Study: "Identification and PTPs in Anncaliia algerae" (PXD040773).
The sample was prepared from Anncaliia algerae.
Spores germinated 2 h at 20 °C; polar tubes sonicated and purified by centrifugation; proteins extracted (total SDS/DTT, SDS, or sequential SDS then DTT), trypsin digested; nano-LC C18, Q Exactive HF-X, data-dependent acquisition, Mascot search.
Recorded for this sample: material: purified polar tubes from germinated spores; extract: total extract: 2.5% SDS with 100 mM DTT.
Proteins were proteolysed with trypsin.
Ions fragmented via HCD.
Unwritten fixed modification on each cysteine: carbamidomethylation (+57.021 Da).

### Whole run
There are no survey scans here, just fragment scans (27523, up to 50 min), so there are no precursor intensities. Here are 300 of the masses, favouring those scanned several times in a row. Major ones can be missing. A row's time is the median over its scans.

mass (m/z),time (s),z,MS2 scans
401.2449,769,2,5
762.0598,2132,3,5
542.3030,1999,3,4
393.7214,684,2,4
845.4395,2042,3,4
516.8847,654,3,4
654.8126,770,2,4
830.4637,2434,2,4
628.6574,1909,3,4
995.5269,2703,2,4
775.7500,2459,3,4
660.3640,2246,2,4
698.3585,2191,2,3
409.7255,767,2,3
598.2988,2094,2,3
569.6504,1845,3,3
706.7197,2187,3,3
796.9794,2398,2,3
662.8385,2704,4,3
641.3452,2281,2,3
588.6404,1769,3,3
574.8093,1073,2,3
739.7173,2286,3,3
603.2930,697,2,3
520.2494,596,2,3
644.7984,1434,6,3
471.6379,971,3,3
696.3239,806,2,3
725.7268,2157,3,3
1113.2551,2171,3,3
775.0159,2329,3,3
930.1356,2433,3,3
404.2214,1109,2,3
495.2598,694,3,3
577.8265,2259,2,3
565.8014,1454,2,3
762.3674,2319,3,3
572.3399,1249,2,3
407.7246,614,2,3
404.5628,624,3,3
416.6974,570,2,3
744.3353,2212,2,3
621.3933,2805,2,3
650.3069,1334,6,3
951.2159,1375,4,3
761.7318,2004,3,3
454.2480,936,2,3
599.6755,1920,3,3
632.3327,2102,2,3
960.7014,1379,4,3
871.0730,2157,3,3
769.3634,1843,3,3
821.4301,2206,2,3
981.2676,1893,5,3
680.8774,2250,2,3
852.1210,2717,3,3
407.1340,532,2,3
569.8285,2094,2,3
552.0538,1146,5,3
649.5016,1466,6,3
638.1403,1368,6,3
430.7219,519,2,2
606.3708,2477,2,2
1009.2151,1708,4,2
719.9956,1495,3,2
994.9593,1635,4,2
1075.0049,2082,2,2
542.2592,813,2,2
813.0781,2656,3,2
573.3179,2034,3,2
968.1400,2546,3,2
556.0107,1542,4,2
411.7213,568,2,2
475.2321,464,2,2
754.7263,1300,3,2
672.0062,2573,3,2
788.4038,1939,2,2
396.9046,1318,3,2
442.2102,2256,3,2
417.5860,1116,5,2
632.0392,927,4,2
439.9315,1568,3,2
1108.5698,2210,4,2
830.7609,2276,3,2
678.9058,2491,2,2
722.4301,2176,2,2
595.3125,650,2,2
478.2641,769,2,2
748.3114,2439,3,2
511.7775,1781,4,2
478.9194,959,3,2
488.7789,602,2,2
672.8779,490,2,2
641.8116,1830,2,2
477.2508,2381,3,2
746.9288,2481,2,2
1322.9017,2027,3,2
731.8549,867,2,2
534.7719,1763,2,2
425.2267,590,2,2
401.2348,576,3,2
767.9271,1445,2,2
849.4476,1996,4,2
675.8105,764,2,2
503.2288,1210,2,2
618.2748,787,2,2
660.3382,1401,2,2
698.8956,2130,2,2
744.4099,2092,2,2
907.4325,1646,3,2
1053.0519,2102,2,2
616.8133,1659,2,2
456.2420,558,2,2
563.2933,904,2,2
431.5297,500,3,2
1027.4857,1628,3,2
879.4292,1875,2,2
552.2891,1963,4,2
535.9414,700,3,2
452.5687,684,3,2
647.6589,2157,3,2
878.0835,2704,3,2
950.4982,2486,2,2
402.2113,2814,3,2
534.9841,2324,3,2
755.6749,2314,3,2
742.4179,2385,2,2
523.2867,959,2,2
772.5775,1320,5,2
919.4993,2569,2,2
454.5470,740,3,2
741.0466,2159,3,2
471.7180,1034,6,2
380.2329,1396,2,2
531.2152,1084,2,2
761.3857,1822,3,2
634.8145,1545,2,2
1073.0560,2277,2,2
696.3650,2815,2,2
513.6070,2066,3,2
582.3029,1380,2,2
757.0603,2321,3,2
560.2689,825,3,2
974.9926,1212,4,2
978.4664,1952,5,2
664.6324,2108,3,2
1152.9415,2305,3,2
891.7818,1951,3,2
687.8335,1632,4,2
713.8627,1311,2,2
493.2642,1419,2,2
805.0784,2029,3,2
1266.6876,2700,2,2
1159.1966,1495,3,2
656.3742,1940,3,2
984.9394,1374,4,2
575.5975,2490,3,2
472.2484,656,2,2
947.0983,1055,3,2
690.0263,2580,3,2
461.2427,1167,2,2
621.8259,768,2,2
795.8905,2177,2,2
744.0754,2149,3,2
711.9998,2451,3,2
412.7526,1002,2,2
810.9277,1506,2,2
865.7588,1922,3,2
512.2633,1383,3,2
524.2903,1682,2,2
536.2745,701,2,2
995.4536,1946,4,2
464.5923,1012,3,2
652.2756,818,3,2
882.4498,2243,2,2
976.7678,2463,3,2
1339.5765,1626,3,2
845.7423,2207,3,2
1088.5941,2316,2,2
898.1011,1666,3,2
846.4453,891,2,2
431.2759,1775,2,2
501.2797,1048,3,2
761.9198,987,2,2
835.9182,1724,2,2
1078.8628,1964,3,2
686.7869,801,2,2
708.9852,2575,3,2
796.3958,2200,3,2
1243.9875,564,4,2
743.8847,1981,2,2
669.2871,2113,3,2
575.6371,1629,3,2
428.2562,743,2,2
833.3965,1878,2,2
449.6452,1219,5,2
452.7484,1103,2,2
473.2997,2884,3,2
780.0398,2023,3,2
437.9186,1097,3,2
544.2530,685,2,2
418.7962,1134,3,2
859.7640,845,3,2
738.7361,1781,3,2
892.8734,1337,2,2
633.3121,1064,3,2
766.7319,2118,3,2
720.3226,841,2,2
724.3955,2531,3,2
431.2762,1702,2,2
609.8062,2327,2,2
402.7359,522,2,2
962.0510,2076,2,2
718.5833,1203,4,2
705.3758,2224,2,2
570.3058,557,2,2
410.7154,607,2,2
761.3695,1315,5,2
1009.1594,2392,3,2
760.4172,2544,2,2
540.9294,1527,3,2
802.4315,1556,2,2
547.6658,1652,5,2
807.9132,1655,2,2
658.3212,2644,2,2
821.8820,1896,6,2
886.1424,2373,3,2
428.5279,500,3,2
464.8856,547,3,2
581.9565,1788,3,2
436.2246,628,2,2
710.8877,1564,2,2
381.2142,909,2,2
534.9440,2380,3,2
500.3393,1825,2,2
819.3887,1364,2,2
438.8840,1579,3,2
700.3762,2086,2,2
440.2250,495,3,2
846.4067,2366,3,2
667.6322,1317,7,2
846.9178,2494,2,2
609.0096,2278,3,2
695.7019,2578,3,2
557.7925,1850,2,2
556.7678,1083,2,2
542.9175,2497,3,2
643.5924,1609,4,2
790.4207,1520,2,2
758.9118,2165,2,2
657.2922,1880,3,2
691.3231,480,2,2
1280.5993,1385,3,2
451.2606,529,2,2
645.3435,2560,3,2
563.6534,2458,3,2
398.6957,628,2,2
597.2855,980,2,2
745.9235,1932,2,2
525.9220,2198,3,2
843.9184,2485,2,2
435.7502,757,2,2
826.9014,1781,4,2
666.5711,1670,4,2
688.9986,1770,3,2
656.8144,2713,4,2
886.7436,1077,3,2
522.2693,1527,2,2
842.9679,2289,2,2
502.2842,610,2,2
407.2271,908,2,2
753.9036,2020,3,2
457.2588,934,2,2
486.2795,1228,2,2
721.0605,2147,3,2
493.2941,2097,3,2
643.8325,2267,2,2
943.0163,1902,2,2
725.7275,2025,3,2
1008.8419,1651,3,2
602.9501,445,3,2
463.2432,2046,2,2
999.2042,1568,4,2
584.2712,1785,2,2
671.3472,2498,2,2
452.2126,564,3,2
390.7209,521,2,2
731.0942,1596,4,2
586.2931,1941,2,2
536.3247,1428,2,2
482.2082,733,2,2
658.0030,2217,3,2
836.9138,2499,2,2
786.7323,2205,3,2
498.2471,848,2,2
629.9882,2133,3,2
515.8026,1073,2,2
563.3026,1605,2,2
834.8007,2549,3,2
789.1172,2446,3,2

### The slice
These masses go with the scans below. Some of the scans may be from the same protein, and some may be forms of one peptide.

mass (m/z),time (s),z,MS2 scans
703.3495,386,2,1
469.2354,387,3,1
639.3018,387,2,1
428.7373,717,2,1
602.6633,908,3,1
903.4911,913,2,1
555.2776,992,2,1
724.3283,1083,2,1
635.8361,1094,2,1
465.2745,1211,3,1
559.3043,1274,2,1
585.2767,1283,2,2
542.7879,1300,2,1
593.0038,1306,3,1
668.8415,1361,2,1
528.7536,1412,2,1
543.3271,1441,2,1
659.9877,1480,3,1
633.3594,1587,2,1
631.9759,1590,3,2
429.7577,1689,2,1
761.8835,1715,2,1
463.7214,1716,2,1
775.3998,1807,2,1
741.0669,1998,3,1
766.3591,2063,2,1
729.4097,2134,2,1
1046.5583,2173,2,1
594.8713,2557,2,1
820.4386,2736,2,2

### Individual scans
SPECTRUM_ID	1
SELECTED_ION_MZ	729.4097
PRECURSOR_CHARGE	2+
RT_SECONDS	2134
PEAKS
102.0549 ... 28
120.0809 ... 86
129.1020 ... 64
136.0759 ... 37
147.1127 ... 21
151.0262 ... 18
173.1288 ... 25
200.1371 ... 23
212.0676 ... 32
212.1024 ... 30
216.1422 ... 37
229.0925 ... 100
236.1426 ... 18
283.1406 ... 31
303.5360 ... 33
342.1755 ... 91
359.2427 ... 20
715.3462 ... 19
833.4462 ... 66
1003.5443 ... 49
Fragment assignments: {"147.1127": "y1", "833.4462": "y8", "1003.5443": "y10", "229.0925": "b2", "342.1755": "b3", "129.1020": "y1-H2O", "212.0676": "b2-NH3", "212.1024": "internal PN", "283.1406": "internal PNA", "120.0809": "imm. F"}
Candidate sequences:
* NNLLGIPNAFSGIK	90%
From: Alanine--tRNA ligase (H312_02481, A0A059EZG4)

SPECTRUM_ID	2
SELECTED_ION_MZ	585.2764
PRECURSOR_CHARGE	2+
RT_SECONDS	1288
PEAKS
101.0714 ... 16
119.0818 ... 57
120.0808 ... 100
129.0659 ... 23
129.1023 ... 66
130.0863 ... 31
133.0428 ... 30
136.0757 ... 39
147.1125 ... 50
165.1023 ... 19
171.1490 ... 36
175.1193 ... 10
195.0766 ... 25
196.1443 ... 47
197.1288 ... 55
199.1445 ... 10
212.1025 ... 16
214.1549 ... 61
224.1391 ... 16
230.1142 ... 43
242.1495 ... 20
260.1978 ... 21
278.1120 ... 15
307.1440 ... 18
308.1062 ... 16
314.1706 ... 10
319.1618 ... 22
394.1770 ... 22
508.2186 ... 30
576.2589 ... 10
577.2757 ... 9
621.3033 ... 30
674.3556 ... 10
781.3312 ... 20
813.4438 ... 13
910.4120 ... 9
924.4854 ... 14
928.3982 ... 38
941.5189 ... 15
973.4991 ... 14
Fragment assignments: {"147.1125": "y1", "307.1440": "y2", "394.1770": "y3", "508.2186": "y4", "621.3033": "y5", "781.3312": "y6", "928.3982": "y7", "242.1495": "b2", "129.1023": "y1-H2O", "130.0863": "y1-NH3", "224.1391": "b2-H2O", "101.0714": "a1", "214.1549": "a2", "308.1062": "internal FC", "120.0808": "imm. F", "133.0428": "imm. C(cam)"}
Candidate sequences:
* QIFCLNSCK	99%
From: CAAX prenyl protease (H312_02642, A0A059EYX7)

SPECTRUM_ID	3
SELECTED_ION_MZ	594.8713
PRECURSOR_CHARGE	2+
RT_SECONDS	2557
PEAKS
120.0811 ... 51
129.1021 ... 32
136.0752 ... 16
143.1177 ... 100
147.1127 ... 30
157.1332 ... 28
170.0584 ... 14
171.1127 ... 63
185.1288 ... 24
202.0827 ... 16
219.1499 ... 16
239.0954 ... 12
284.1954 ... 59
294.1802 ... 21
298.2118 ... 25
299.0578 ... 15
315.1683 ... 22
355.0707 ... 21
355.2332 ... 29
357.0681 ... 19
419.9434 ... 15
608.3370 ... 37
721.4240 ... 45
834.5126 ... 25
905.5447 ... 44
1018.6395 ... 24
Fragment assignments: {"147.1127": "y1", "294.1802": "y2", "608.3370": "y5", "721.4240": "y6", "834.5126": "y7", "905.5447": "y8", "1018.6395": "y9", "171.1127": "b2", "284.1954": "b3", "355.2332": "b4", "129.1021": "y1-H2O", "143.1177": "a2", "157.1332": "internal IA-CO", "185.1288": "internal IA", "202.0827": "internal SN", "298.2118": "internal IAI", "315.1683": "internal LSN", "120.0811": "imm. F"}
Candidate sequences:
* AVIAILSNLFK	99%
From: 40S ribosomal protein S24 (H312_02605, A0A059EZ52)

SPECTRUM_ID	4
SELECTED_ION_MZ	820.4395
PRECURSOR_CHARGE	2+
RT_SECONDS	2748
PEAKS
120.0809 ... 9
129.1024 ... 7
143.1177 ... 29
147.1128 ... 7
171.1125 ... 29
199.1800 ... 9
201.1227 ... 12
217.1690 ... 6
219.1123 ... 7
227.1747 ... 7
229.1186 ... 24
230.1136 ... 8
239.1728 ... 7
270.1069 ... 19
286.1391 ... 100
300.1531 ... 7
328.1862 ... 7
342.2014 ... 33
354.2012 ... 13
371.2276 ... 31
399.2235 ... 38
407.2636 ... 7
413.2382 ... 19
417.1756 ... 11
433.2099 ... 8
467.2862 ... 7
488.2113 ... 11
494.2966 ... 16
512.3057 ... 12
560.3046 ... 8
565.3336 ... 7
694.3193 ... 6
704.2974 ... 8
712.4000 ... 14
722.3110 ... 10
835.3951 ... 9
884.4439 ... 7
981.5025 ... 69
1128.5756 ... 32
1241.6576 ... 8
Fragment assignments: {"147.1128": "y1", "407.2636": "y3", "494.2966": "y4", "565.3336": "y5", "712.4000": "y6", "884.4439": "y8", "981.5025": "y9", "1128.5756": "y10", "1241.6576": "y11", "171.1125": "b2", "286.1391": "b3", "399.2235": "b4", "512.3057": "b5", "129.1024": "y1-H2O", "143.1177": "a2", "371.2276": "a4", "199.1800": "internal LL-CO", "201.1227": "internal DL-CO", "219.1123": "internal FA", "227.1747": "internal LL", "229.1186": "internal DL", "270.1069": "internal PGD", "328.1862": "internal VDL", "342.2014": "internal DLL", "417.1756": "internal FPGD", "488.2113": "internal PGDFA", "120.0809": "imm. F"}
Candidate sequences:
* AVDLLFPGDFASFIK	99%
From: Core Histone H2A/H2B/H3 domain-containing protein (H312_03115, A0A059EXP7)

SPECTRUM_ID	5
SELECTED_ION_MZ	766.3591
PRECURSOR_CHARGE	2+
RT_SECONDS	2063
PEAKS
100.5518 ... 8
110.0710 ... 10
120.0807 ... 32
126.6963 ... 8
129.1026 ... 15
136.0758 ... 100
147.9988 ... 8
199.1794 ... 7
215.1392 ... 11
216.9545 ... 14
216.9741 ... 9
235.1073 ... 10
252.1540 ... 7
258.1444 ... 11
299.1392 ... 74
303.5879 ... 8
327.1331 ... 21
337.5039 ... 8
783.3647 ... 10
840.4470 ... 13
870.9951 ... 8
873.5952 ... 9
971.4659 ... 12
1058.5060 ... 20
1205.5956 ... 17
Fragment assignments: {"971.4659": "y8", "1058.5060": "y9", "1205.5956": "y10", "327.1331": "b2", "129.1026": "y1-H2O", "258.1444": "y2-H2O", "299.1392": "a2", "235.1073": "internal FS", "120.0807": "imm. F", "136.0758": "imm. Y"}
Candidate sequences:
* YYFSNSSFLFEK	90%
From: Nucleoporin Nup133/Nup155-like N-terminal domain-containing protein (H312_01983, A0A059F018)

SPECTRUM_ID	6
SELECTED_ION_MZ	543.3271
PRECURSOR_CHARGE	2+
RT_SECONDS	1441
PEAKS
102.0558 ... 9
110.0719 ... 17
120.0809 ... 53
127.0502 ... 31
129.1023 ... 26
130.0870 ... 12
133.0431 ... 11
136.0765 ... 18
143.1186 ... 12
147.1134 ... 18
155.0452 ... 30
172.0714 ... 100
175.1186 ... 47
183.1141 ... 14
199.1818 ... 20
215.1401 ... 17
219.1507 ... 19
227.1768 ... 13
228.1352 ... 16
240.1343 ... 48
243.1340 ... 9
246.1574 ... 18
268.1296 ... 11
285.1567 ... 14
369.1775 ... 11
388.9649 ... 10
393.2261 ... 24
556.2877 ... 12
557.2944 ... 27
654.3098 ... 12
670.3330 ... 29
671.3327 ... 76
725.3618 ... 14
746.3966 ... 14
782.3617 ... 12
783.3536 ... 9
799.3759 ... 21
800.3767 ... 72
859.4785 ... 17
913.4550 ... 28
Fragment assignments: -
Candidate sequences: unassigned

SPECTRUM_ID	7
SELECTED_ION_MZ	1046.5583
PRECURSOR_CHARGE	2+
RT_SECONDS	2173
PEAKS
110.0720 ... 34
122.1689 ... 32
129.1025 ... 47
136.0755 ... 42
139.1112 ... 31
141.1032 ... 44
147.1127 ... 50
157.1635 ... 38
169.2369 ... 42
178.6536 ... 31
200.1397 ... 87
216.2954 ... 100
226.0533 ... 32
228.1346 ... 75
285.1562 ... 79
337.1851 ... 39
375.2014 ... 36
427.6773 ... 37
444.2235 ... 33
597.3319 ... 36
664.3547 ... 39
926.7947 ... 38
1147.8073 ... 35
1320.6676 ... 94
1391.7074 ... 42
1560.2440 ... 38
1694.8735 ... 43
Fragment assignments: {"147.1127": "y1", "1320.6676": "y12", "1391.7074": "y13", "1694.8735": "y16", "228.1346": "b2", "285.1562": "b3", "129.1025": "y1-H2O", "200.1397": "a2", "375.2014": "internal GLGF", "136.0755": "imm. Y"}
Candidate sequences:
* NIGLGFVAPQTAINGTYIDK	90%
From: Small ribosomal subunit protein uS17 (H312_01169, A0A059F332)

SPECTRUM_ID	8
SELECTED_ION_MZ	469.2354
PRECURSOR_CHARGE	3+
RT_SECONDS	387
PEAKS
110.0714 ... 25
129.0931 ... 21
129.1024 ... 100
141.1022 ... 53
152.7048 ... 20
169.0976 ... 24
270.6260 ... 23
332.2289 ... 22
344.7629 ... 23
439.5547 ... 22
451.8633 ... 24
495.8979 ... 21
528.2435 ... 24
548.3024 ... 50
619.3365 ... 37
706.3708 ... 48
Fragment assignments: {"332.2289": "y3", "548.3024": "y5", "619.3365": "y6", "706.3708": "y7", "169.0976": "b2", "528.2435": "b6", "129.1024": "y1-H2O", "141.1022": "a2"}
Candidate sequences:
* APSSQGTASASEGKK	90%
From: Core Histone H2A/H2B/H3 domain-containing protein (H312_03115, A0A059EXP7)

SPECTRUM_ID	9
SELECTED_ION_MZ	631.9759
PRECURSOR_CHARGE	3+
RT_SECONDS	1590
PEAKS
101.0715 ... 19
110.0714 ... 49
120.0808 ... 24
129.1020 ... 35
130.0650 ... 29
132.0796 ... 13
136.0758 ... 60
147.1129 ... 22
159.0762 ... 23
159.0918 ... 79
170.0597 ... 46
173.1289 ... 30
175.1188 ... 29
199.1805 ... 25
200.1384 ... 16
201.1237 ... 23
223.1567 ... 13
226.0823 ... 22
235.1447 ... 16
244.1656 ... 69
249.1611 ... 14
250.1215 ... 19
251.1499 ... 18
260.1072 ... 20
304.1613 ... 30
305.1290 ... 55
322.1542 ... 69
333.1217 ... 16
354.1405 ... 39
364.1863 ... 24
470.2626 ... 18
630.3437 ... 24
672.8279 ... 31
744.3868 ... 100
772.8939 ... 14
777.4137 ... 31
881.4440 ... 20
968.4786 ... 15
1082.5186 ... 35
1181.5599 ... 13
Fragment assignments: {"175.1188": "y1", "304.1613": "y2", "744.3868": "y6", "881.4440": "y7", "968.4786": "y8", "1082.5186": "y9", "672.8279": "y11++", "772.8939": "y13++", "364.1863": "y6-NH3++", "322.1542": "a2", "173.1289": "internal SI-CO", "201.1237": "internal SI", "110.0714": "imm. H", "136.0758": "imm. Y", "159.0918": "imm. W"}
Candidate sequences:
* WYSIYVNSHPTLEER	99%
From: CAAX prenyl protease (H312_02642, A0A059EYX7)

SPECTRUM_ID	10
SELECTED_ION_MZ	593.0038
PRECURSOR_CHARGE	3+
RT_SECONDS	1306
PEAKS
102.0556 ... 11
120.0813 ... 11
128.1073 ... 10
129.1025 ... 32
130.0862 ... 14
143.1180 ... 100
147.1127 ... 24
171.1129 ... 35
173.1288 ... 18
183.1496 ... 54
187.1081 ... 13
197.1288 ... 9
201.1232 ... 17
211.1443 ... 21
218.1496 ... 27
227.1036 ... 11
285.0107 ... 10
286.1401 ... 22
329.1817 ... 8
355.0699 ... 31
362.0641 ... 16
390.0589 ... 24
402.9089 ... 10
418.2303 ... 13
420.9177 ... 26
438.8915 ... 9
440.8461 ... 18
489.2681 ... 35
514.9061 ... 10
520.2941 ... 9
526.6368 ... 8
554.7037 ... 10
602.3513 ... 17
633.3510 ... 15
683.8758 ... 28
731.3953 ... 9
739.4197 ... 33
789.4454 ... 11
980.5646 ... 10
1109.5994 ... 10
Fragment assignments: {"147.1127": "y1", "739.4197": "y6", "980.5646": "y8", "1109.5994": "y9", "633.3510": "y11++", "683.8758": "y12++", "201.1232": "b2", "129.1025": "y1-H2O", "130.0862": "y1-NH3", "173.1288": "a2", "286.1401": "internal GVE", "102.0556": "imm. E"}
Candidate sequences:
* VTPLTGVEQLPRPNQK	90%
From: 60S ribosomal protein L36 (H312_00297, A0A059F5K2)

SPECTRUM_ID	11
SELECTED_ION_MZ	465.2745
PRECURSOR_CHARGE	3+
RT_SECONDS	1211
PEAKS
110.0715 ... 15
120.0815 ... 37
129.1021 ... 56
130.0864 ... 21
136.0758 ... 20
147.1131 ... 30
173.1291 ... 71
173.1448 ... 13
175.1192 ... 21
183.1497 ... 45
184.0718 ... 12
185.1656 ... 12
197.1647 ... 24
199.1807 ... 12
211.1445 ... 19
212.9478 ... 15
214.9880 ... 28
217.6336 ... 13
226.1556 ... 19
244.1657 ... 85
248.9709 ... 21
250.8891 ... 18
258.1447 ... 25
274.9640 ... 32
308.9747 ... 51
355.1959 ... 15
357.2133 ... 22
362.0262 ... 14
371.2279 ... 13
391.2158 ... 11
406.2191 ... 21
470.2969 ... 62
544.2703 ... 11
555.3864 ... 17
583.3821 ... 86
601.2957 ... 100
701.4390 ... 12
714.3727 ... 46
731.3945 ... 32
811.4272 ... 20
Fragment assignments: {"147.1131": "y1", "244.1657": "y2", "544.2703": "y5", "601.2957": "y6", "714.3727": "y7", "811.4272": "y8", "406.2191": "y8++", "258.1447": "b2", "357.2133": "b3", "470.2969": "b4", "583.3821": "b5", "129.1021": "y1-H2O", "130.0864": "y1-NH3", "226.1556": "y2-H2O", "355.1959": "y3-H2O", "555.3864": "a5", "183.1497": "internal IP-CO", "211.1445": "internal IP"}
Candidate sequences:
* KEVIIPLGGNEPK	99%
From: Ribosomal protein L21e (H312_00787, A0A059F3R4)

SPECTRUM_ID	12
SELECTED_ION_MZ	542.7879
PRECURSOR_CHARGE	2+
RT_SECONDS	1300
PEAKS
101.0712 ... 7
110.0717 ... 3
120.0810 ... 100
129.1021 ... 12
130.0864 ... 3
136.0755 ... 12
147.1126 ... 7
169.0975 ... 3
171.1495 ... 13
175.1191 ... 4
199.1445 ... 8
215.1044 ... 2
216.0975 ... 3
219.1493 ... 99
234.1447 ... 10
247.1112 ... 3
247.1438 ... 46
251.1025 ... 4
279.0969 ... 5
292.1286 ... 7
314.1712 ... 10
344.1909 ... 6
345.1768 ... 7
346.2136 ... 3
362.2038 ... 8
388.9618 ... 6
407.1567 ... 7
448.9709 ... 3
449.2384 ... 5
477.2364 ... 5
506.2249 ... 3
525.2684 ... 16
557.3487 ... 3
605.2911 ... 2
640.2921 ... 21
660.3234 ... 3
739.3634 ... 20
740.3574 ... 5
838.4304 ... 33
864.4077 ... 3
Fragment assignments: {"147.1126": "y1", "234.1447": "y2", "362.2038": "y3", "525.2684": "y4", "640.2921": "y5", "739.3634": "y6", "838.4304": "y7", "247.1438": "b2", "346.2136": "b3", "129.1021": "y1-H2O", "130.0864": "y1-NH3", "344.1909": "y3-H2O", "345.1768": "y3-NH3", "219.1493": "a2", "171.1495": "internal VV-CO", "199.1445": "internal VV", "215.1044": "internal VD", "216.0975": "internal QS", "251.1025": "internal DY-CO", "279.0969": "internal DY", "292.1286": "internal YQ", "314.1712": "internal VVD", "407.1567": "internal DYQ", "477.2364": "internal VVDY", "506.2249": "internal VDYQ", "101.0712": "imm. Q", "120.0810": "imm. F", "136.0755": "imm. Y"}
Candidate sequences:
* FVVVDYQSK	99%
From: Small ribosomal subunit protein uS17 (H312_01169, A0A059F332)

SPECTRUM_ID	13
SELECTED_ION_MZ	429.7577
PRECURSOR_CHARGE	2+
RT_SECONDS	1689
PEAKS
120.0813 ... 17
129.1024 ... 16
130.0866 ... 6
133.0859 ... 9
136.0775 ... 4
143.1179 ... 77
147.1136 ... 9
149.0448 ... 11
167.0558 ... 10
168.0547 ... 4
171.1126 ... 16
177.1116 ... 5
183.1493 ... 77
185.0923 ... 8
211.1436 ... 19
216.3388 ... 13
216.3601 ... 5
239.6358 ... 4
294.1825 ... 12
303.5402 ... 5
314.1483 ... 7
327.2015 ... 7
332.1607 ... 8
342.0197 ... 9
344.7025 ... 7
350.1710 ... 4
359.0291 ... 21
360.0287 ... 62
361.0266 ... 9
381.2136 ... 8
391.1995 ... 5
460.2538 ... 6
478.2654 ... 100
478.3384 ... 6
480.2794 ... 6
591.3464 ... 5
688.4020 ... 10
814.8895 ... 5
Fragment assignments: {"147.1136": "y1", "294.1825": "y2", "381.2136": "y3", "478.2654": "y4", "239.6358": "y4++", "591.3464": "y5", "688.4020": "y6", "344.7025": "y6++", "171.1126": "b2", "129.1024": "y1-H2O", "130.0866": "y1-NH3", "460.2538": "y4-H2O", "143.1179": "a2", "183.1493": "internal LP-CO", "185.0923": "internal PS", "211.1436": "internal LP", "314.1483": "internal PSF-H2O", "332.1607": "internal PSF", "120.0813": "imm. F"}
Candidate sequences:
* GLPIPSFK	95%
From: Ribosomal protein L21e (H312_00787, A0A059F3R4)

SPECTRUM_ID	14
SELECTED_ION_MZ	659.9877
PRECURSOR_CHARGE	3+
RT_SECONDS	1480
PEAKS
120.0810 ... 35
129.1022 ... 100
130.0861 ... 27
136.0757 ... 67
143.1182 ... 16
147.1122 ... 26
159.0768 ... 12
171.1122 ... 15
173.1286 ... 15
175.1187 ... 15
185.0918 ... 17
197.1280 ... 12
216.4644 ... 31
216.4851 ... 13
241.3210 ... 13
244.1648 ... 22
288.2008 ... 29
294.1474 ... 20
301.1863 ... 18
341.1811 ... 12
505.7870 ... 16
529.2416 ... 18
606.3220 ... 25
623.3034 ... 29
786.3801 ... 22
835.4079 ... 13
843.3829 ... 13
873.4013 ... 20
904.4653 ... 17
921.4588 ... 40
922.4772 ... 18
Fragment assignments: {"147.1122": "y1", "294.1474": "y2", "623.3034": "y5", "873.4013": "y7", "529.2416": "y9++", "606.3220": "b5", "921.4588": "b8", "129.1022": "y1-H2O", "130.0861": "y1-NH3", "136.0757": "imm. Y"}
Candidate sequences:
* KINSYLSDPSSYSLEM[Oxidation]K	90%
From: CAAX prenyl protease (H312_02642, A0A059EYX7)

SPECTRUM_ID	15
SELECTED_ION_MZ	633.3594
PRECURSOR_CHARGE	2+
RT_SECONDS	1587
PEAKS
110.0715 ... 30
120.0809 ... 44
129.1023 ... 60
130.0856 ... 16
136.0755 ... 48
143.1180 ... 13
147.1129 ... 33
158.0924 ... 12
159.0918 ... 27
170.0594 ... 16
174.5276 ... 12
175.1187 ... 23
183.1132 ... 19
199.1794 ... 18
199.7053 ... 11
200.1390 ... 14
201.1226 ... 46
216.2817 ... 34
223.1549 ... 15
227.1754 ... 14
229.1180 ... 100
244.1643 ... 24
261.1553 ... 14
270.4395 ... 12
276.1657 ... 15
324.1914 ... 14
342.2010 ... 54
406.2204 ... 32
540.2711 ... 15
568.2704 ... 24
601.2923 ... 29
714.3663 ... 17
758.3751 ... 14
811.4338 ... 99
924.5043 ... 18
Against scan 11, the neutral mass is about 128.10 Da lighter. The peaks in common include that scan's y1, y2, y6, y7, y8 and y8++. Shifted by that mass: that scan's b3 to 229.1180 (b2 here), b4 to 342.2010 (b3 here).
Fragment assignments: {"147.1129": "y1", "244.1643": "y2", "601.2923": "y6", "714.3663": "y7", "811.4338": "y8", "406.2204": "y8++", "924.5043": "y9", "229.1180": "b2", "342.2010": "b3", "129.1023": "y1-H2O", "130.0856": "y1-NH3", "324.1914": "b3-H2O", "201.1226": "a2", "199.1794": "internal II-CO", "227.1754": "internal II", "568.2704": "internal PLGGNE"}
Candidate sequences:
* EVIIPLGGNEPK	99%
From: Ribosomal protein L21e (H312_00787, A0A059F3R4)

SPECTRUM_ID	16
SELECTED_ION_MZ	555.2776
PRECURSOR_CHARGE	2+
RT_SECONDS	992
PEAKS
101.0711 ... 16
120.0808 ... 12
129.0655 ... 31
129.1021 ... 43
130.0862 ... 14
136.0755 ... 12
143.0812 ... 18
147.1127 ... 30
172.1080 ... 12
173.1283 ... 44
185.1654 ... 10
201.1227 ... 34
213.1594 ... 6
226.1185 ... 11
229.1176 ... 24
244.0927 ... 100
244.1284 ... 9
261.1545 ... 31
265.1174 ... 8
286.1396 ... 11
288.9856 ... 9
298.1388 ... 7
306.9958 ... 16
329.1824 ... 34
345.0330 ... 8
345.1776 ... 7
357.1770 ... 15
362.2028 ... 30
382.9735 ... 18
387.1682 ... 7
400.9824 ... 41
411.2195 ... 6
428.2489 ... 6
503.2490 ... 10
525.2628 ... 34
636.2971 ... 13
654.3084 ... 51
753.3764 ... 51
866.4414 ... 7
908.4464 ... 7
Fragment assignments: {"147.1127": "y1", "261.1545": "y2", "362.2028": "y3", "525.2628": "y4", "654.3084": "y5", "753.3764": "y6", "129.0655": "b2", "244.0927": "b3", "357.1770": "b4", "129.1021": "y1-H2O", "130.0862": "y1-NH3", "244.1284": "y2-NH3", "345.1776": "y3-NH3", "636.2971": "y5-H2O", "101.0711": "a2", "329.1824": "a4", "185.1654": "internal LV-CO", "201.1227": "internal DL-CO", "213.1594": "internal LV", "229.1176": "internal DL", "265.1174": "internal YT", "286.1396": "internal GDL", "136.0755": "imm. Y"}
Candidate sequences:
* AGDLVEYTNK	99%
From: Core Histone H2A/H2B/H3 domain-containing protein (H312_03115, A0A059EXP7)

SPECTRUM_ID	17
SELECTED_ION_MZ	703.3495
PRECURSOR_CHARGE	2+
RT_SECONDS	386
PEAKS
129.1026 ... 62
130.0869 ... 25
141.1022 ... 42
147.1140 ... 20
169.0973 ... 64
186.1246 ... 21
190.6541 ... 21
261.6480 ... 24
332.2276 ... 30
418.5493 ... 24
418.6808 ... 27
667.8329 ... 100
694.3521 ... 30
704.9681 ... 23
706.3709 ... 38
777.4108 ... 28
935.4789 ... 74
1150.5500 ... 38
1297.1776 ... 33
Same neutral mass as scan 8, in a different charge state and at about the same time. Shared peaks include scan 8's b2, y3 and y7.
Fragment assignments: {"147.1140": "y1", "332.2276": "y3", "706.3709": "y7", "777.4108": "y8", "935.4789": "y10", "1150.5500": "y12", "667.8329": "y14++", "169.0973": "b2", "129.1026": "y1-H2O", "130.0869": "y1-NH3", "141.1022": "a2", "694.3521": "precursor-H2O++", "186.1246": "internal GK"}
Candidate sequences:
* APSSQGTASASEGKK	99%
From: Core Histone H2A/H2B/H3 domain-containing protein (H312_03115, A0A059EXP7)

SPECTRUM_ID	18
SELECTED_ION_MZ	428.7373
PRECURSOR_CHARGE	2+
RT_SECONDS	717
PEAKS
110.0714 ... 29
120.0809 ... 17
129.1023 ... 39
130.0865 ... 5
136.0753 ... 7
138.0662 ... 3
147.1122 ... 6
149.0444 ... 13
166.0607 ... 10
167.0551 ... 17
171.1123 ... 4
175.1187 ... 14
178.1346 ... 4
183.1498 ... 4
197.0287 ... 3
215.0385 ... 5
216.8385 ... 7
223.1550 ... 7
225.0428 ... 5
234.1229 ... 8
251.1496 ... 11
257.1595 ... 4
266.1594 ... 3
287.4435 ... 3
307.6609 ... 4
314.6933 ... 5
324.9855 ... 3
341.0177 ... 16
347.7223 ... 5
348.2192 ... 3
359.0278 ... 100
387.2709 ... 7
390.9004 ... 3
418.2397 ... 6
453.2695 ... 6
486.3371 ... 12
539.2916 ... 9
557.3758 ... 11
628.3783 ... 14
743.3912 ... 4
Fragment assignments: {"147.1122": "y1", "539.2916": "y5", "743.3912": "y7", "171.1123": "b2", "129.1023": "y1-H2O", "130.0865": "y1-NH3", "110.0714": "imm. H", "120.0809": "imm. F"}
Candidate sequences:
* IGFPTHGK	95%
From: fructose-bisphosphate aldolase (H312_01178, A0A059F2B3)

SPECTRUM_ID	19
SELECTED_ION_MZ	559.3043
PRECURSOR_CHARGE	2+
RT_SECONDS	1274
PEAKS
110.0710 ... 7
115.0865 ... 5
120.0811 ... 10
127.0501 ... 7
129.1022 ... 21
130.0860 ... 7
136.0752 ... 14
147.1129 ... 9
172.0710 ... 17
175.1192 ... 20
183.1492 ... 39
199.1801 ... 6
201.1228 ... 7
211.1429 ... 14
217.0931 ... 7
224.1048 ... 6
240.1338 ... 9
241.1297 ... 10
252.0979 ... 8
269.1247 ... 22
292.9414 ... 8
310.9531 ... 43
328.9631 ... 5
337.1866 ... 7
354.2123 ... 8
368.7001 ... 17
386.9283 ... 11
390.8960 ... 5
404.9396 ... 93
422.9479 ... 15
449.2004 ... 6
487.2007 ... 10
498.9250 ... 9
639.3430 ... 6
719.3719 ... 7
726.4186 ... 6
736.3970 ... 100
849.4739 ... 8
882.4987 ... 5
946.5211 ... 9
Fragment assignments: {"175.1192": "y1", "639.3430": "y5", "736.3970": "y6", "368.7001": "y6++", "849.4739": "y7", "946.5211": "y8", "172.0710": "b2", "269.1247": "b3", "719.3719": "y6-NH3", "252.0979": "b3-NH3", "241.1297": "a3", "449.2004": "internal PSTY", "136.0752": "imm. Y"}
Candidate sequences:
* GNPLPSTYLR	99%
From: Ribosomal protein L21e (H312_00787, A0A059F3R4)

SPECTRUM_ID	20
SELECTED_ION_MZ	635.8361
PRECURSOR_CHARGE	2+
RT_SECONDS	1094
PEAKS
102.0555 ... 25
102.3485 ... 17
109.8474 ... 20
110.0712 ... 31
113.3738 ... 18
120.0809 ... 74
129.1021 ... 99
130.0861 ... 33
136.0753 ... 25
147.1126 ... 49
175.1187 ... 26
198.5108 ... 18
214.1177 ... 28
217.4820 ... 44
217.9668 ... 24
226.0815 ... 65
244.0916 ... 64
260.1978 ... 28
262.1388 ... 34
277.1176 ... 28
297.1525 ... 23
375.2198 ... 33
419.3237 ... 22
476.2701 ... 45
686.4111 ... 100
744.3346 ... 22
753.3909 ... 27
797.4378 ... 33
Fragment assignments: {"147.1126": "y1", "262.1388": "y2", "375.2198": "y3", "476.2701": "y4", "686.4111": "y6", "244.0916": "b2", "129.1021": "y1-H2O", "130.0861": "y1-NH3", "797.4378": "y7-NH3", "226.0815": "b2-H2O", "102.0555": "a1", "214.1177": "internal NV"}
Candidate sequences:
* ENVNQPITLDK	99%
From: Proteasome endopeptidase complex (H312_01883, A0A059F0M8)

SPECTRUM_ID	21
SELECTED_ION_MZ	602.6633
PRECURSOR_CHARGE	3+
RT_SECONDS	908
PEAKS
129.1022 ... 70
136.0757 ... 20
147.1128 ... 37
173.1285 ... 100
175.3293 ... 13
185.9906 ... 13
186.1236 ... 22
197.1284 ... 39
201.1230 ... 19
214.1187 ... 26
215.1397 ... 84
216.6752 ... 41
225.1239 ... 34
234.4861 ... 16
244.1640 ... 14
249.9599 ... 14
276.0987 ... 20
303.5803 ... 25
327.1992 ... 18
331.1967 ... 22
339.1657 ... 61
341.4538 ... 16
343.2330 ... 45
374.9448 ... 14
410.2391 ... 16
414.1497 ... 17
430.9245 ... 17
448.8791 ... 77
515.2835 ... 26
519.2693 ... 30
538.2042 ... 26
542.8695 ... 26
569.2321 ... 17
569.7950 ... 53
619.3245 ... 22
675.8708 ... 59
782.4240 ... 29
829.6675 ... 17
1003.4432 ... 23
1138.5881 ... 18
Fragment assignments: {"147.1128": "y1", "331.1967": "y3", "515.2835": "y5", "519.2693": "y9++", "1138.5881": "y10", "569.7950": "y10++", "619.3245": "y11++", "675.8708": "y12++", "782.4240": "y14++", "129.1022": "y1-H2O", "225.1239": "b2-H2O", "339.1657": "b3-H2O", "215.1397": "a2", "327.1992": "internal LNV", "410.2391": "internal KPSP"}
Candidate sequences:
* ELNVLVTHEQKPSPSK	99%
From: 40S ribosomal protein S24 (H312_02605, A0A059EZ52)

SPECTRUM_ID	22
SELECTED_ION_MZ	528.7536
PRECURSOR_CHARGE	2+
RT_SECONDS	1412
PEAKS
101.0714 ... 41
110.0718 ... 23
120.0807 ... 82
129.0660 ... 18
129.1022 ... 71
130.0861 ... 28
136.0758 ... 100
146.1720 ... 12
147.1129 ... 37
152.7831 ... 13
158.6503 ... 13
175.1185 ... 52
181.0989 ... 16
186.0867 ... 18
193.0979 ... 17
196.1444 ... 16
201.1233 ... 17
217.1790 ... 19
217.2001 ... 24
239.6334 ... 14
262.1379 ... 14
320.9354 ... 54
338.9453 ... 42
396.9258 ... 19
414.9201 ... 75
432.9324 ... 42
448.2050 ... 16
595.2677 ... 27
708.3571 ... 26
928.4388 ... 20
Fragment assignments: {"147.1129": "y1", "262.1379": "y2", "448.2050": "y4", "595.2677": "y5", "708.3571": "y6", "928.4388": "y8", "129.0660": "b2", "186.0867": "b3", "129.1022": "y1-H2O", "130.0861": "y1-NH3", "101.0714": "a2", "120.0807": "imm. F", "136.0758": "imm. Y"}
Candidate sequences:
* GAGYLFGEDK	99%
From: Serine/threonine-protein phosphatase (H312_01501, A0A059F1X5)

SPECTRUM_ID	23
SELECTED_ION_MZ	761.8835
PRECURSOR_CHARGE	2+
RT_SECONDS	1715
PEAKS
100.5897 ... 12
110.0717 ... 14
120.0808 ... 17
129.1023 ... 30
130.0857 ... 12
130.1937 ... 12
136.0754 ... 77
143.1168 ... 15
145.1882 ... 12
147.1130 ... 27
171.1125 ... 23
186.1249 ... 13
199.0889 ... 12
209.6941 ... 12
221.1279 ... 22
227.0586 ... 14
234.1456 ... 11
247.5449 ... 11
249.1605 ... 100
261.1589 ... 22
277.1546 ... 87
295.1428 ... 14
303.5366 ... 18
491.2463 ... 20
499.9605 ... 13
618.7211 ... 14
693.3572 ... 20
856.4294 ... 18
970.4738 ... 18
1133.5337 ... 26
Fragment assignments: {"147.1130": "y1", "693.3572": "y6", "856.4294": "y7", "970.4738": "y8", "1133.5337": "y9", "277.1546": "b2", "129.1023": "y1-H2O", "130.0857": "y1-NH3", "249.1605": "a2", "136.0754": "imm. Y"}
Candidate sequences:
* LYIYNYSSCVIK	99%
From: Nucleoporin Nup133/Nup155-like N-terminal domain-containing protein (H312_01983, A0A059F018)

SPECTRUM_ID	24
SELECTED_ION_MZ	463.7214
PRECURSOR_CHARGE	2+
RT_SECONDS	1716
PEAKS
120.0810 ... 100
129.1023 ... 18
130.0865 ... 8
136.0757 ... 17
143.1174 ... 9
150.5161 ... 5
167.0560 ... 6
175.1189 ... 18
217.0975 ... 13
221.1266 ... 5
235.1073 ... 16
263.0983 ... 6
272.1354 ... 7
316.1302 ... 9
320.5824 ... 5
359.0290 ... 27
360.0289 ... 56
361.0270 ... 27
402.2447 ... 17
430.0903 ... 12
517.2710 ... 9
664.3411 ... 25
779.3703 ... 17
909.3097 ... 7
Fragment assignments: {"175.1189": "y1", "402.2447": "y3", "517.2710": "y4", "664.3411": "y5", "779.3703": "y6", "263.0983": "b2", "272.1354": "y2-NH3", "235.1073": "a2", "120.0810": "imm. F"}
Candidate sequences:
* FDFDLNR	95%
From: Alanine--tRNA ligase (H312_02481, A0A059EZG4)

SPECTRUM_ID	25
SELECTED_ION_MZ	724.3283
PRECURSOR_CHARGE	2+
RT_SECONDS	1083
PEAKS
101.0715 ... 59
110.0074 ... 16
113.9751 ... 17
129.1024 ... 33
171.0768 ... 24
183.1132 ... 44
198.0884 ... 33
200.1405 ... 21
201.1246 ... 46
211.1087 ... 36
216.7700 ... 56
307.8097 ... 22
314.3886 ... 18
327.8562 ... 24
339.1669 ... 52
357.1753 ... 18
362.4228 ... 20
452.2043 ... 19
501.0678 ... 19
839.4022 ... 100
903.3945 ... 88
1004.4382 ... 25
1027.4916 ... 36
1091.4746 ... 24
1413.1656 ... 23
Fragment assignments: {"903.3945": "y7", "452.2043": "y7++", "1004.4382": "y8", "1091.4746": "y9", "357.1753": "b3", "839.4022": "y7-CH4SO", "211.1087": "b2-H2O", "339.1669": "b3-H2O", "201.1246": "a2", "101.0715": "imm. Q"}
Candidate sequences:
* EVQSTPYSSM[Oxidation]FR	90%
From: Core Histone H2A/H2B/H3 domain-containing protein (H312_03115, A0A059EXP7)

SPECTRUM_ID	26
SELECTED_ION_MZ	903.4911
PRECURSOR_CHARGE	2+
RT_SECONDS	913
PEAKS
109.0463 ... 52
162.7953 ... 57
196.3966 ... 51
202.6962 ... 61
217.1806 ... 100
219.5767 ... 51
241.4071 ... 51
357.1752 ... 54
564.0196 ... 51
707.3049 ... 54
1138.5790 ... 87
Fragment assignments: {"1138.5790": "y10", "357.1752": "b3"}
Candidate sequences:
* ELNVLVTHEQKPSPSK	60%
* anything else	40%
From: 40S ribosomal protein S24 (H312_02605, A0A059EZ52), if the peptide is right

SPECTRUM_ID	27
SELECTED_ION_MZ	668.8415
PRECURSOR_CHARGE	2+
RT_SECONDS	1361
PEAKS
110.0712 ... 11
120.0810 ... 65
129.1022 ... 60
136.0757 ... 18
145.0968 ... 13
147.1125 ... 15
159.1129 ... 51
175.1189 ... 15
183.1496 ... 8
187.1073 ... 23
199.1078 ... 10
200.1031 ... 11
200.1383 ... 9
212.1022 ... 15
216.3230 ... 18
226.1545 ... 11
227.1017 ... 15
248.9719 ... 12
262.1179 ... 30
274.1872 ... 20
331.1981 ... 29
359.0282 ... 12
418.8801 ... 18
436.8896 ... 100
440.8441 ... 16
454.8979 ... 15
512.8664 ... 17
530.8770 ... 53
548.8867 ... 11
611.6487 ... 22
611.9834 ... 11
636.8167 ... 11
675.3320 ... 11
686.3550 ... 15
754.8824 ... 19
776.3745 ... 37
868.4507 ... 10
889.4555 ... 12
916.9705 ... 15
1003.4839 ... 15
Fragment assignments: {"147.1125": "y1", "331.1981": "y3", "675.3320": "y6", "776.3745": "y7", "889.4555": "y8", "187.1073": "b2", "129.1022": "y1-H2O", "159.1129": "a2", "120.0810": "imm. F"}
Candidate sequences:
* SVFNITENTPSK	99%
From: fructose-bisphosphate aldolase (H312_01178, A0A059F2B3)

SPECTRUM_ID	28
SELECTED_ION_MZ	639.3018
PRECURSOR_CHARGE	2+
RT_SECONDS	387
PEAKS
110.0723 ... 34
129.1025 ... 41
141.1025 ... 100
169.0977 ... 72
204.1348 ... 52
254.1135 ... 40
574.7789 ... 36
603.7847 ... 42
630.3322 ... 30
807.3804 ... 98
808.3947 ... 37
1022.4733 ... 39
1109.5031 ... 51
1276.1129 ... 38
Compared with scan 17, the neutral mass is about 128.10 Da lighter. Shared peaks include that scan's b2. Moved by the same mass, divided by the ion's charge: that scan's y3 to 204.1348 (y2 here), y10 to 807.3804 (y9 here), y12 to 1022.4733 (y11 here), y14++ to 603.7847 (y13++ here).
Fragment assignments: {"204.1348": "y2", "807.3804": "y9", "1022.4733": "y11", "1109.5031": "y12", "603.7847": "y13++", "169.0977": "b2", "129.1025": "y1-H2O", "141.1025": "a2"}
Candidate sequences:
* APSSQGTASASEGK	90%
From: Core Histone H2A/H2B/H3 domain-containing protein (H312_03115, A0A059EXP7)

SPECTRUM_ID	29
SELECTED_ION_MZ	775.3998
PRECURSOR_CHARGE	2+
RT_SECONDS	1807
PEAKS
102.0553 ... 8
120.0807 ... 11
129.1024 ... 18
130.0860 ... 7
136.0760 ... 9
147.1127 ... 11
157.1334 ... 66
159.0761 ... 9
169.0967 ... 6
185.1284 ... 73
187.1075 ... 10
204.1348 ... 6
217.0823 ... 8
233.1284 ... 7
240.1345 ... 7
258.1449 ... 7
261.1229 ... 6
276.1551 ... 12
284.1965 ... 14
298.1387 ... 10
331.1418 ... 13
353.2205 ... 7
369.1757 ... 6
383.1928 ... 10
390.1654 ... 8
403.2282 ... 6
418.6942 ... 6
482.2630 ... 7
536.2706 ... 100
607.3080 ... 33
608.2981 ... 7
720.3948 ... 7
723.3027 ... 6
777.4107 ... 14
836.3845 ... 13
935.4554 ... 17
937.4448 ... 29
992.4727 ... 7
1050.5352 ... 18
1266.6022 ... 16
Fragment assignments: {"147.1127": "y1", "276.1551": "y2", "536.2706": "y4", "607.3080": "y5", "720.3948": "y6", "777.4107": "y7", "937.4448": "y8", "1050.5352": "y9", "1266.6022": "y11", "185.1284": "b2", "284.1965": "b3", "129.1024": "y1-H2O", "130.0860": "y1-NH3", "258.1449": "y2-H2O", "353.2205": "b4-H2O", "482.2630": "b5-H2O", "157.1334": "a2", "169.0967": "internal AP", "187.1075": "internal VS", "217.0823": "internal SE", "233.1284": "internal PY-CO", "261.1229": "internal PY", "331.1418": "internal ICG", "390.1654": "internal PYE", "102.0553": "imm. E", "136.0760": "imm. Y"}
Candidate sequences:
* AIVSEICGLAPYEK	99%
From: 60S ribosomal protein L36 (H312_00297, A0A059F5K2)

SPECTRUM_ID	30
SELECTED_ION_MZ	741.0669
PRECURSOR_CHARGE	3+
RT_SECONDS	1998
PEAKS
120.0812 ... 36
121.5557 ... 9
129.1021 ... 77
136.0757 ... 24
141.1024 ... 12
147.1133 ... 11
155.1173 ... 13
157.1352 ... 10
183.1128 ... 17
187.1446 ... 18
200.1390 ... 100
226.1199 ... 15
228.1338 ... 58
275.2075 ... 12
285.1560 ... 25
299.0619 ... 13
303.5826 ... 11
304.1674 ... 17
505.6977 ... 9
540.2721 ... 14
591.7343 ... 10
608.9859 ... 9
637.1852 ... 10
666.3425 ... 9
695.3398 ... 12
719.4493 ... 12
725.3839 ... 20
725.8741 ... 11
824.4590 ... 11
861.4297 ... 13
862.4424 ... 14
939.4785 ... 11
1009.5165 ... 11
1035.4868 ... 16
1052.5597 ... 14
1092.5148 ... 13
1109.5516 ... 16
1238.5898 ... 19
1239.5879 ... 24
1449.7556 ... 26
Compared with scan 7, this peptide measures about 129.08 Da heavier. The peaks in common include scan 7's b2, b3 and y1. Moved by the same mass: scan 7's y12 to 1449.7556 (y13 here).
Fragment assignments: {"147.1133": "y1", "275.2075": "y2", "824.4590": "y7", "939.4785": "y8", "1052.5597": "y9", "1449.7556": "y13", "725.3839": "y13++", "228.1338": "b2", "285.1560": "b3", "129.1021": "y1-H2O", "200.1390": "a2", "226.1199": "internal PQ", "304.1674": "internal GFV", "120.0812": "imm. F", "136.0757": "imm. Y"}
Candidate sequences:
* NIGLGFVAPQTAIN[Deamidated]GTYIDKK	90%
From: Small ribosomal subunit protein uS17 (H312_01169, A0A059F332)

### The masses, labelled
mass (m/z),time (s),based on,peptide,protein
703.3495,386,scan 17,APSSQGTASASEGKK,Core Histone H2A/H2B/H3 domain-containing protein (A0A059EXP7)
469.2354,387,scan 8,APSSQGTASASEGKK,Core Histone H2A/H2B/H3 domain-containing protein (A0A059EXP7)
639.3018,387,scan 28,APSSQGTASASEGK,Core Histone H2A/H2B/H3 domain-containing protein (A0A059EXP7)
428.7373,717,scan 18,IGFPTHGK,fructose-bisphosphate aldolase (A0A059F2B3)
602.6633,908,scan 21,ELNVLVTHEQKPSPSK,40S ribosomal protein S24 (A0A059EZ52)
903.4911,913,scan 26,ELNVLVTHEQKPSPSK (uncertain),"40S ribosomal protein S24 (A0A059EZ52), if the peptide is right"
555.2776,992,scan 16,AGDLVEYTNK,Core Histone H2A/H2B/H3 domain-containing protein (A0A059EXP7)
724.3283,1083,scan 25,EVQSTPYSSM[Oxidation]FR,Core Histone H2A/H2B/H3 domain-containing protein (A0A059EXP7)
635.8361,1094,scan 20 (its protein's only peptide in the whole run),ENVNQPITLDK,Proteasome endopeptidase complex (A0A059F0M8) (rests on one peptide)
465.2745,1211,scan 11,KEVIIPLGGNEPK,Ribosomal protein L21e (A0A059F3R4)
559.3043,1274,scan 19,GNPLPSTYLR,Ribosomal protein L21e (A0A059F3R4)
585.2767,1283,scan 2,QIFCLNSCK,CAAX prenyl protease (A0A059EYX7)
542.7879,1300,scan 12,FVVVDYQSK,Small ribosomal subunit protein uS17 (A0A059F332)
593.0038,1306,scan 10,VTPLTGVEQLPRPNQK,60S ribosomal protein L36 (A0A059F5K2)
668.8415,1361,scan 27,SVFNITENTPSK,fructose-bisphosphate aldolase (A0A059F2B3)
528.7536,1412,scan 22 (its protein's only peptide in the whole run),GAGYLFGEDK,Serine/threonine-protein phosphatase (A0A059F1X5) (rests on one peptide)
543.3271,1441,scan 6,no label,-
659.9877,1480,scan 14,KINSYLSDPSSYSLEM[Oxidation]K,CAAX prenyl protease (A0A059EYX7)
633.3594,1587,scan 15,EVIIPLGGNEPK,Ribosomal protein L21e (A0A059F3R4)
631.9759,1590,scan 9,WYSIYVNSHPTLEER,CAAX prenyl protease (A0A059EYX7)
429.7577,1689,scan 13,GLPIPSFK,Ribosomal protein L21e (A0A059F3R4)
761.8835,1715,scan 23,LYIYNYSSCVIK,Nucleoporin Nup133/Nup155-like N-terminal domain-containing protein (A0A059F018)
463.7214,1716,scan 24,FDFDLNR,Alanine--tRNA ligase (A0A059EZG4)
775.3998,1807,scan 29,AIVSEICGLAPYEK,60S ribosomal protein L36 (A0A059F5K2)
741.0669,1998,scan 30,NIGLGFVAPQTAIN[Deamidated]GTYIDKK,Small ribosomal subunit protein uS17 (A0A059F332)
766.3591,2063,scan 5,YYFSNSSFLFEK,Nucleoporin Nup133/Nup155-like N-terminal domain-containing protein (A0A059F018)
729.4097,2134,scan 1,NNLLGIPNAFSGIK,Alanine--tRNA ligase (A0A059EZG4)
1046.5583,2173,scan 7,NIGLGFVAPQTAINGTYIDK,Small ribosomal subunit protein uS17 (A0A059F332)
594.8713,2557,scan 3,AVIAILSNLFK,40S ribosomal protein S24 (A0A059EZ52)
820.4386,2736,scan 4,AVDLLFPGDFASFIK,Core Histone H2A/H2B/H3 domain-containing protein (A0A059EXP7)

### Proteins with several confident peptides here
- Scans 1 and 24: 2 peptides of Alanine--tRNA ligase (H312_02481, A0A059EZG4). These scans cover residues 51-64 and 588-594 of its 847 residues.
- Scans 2, 9 and 14: 3 peptides of CAAX prenyl protease (H312_02642, A0A059EYX7). These scans cover residues 27-35, 213-229 and 439-453 of its 465 residues.
- Scans 3 and 21: 2 peptides of 40S ribosomal protein S24 (H312_02605, A0A059EZ52). These scans cover residues 6-21 and 23-33 of its 109 residues. Scan 26 may belong here too.
- Scans 4, 8, 16, 17, 25 and 28: 5 peptides of Core Histone H2A/H2B/H3 domain-containing protein (H312_03115, A0A059EXP7). These scans cover residues 19-33, 37-48, 89-98 and 109-123 of its 140 residues.
- Scans 5 and 23: 2 peptides of Nucleoporin Nup133/Nup155-like N-terminal domain-containing protein (H312_01983, A0A059F018). These scans cover residues 76-87 and 275-286 of its 925 residues.
- Scans 7, 12 and 30: 3 peptides of Small ribosomal subunit protein uS17 (H312_01169, A0A059F332). These scans cover residues 31-51 and 133-141 of its 154 residues.
- Scans 10 and 29: 2 peptides of 60S ribosomal protein L36 (H312_00297, A0A059F5K2). These scans cover residues 15-30 and 43-56 of its 97 residues.
- Scans 11, 13, 15 and 19: 4 peptides of Ribosomal protein L21e (H312_00787, A0A059F3R4). These scans cover residues 22-31, 122-129 and 137-149 of its 160 residues.
- Scans 18 and 27: 2 peptides of fructose-bisphosphate aldolase (H312_01178, A0A059F2B3). These scans cover residues 143-154 and 224-231 of its 339 residues.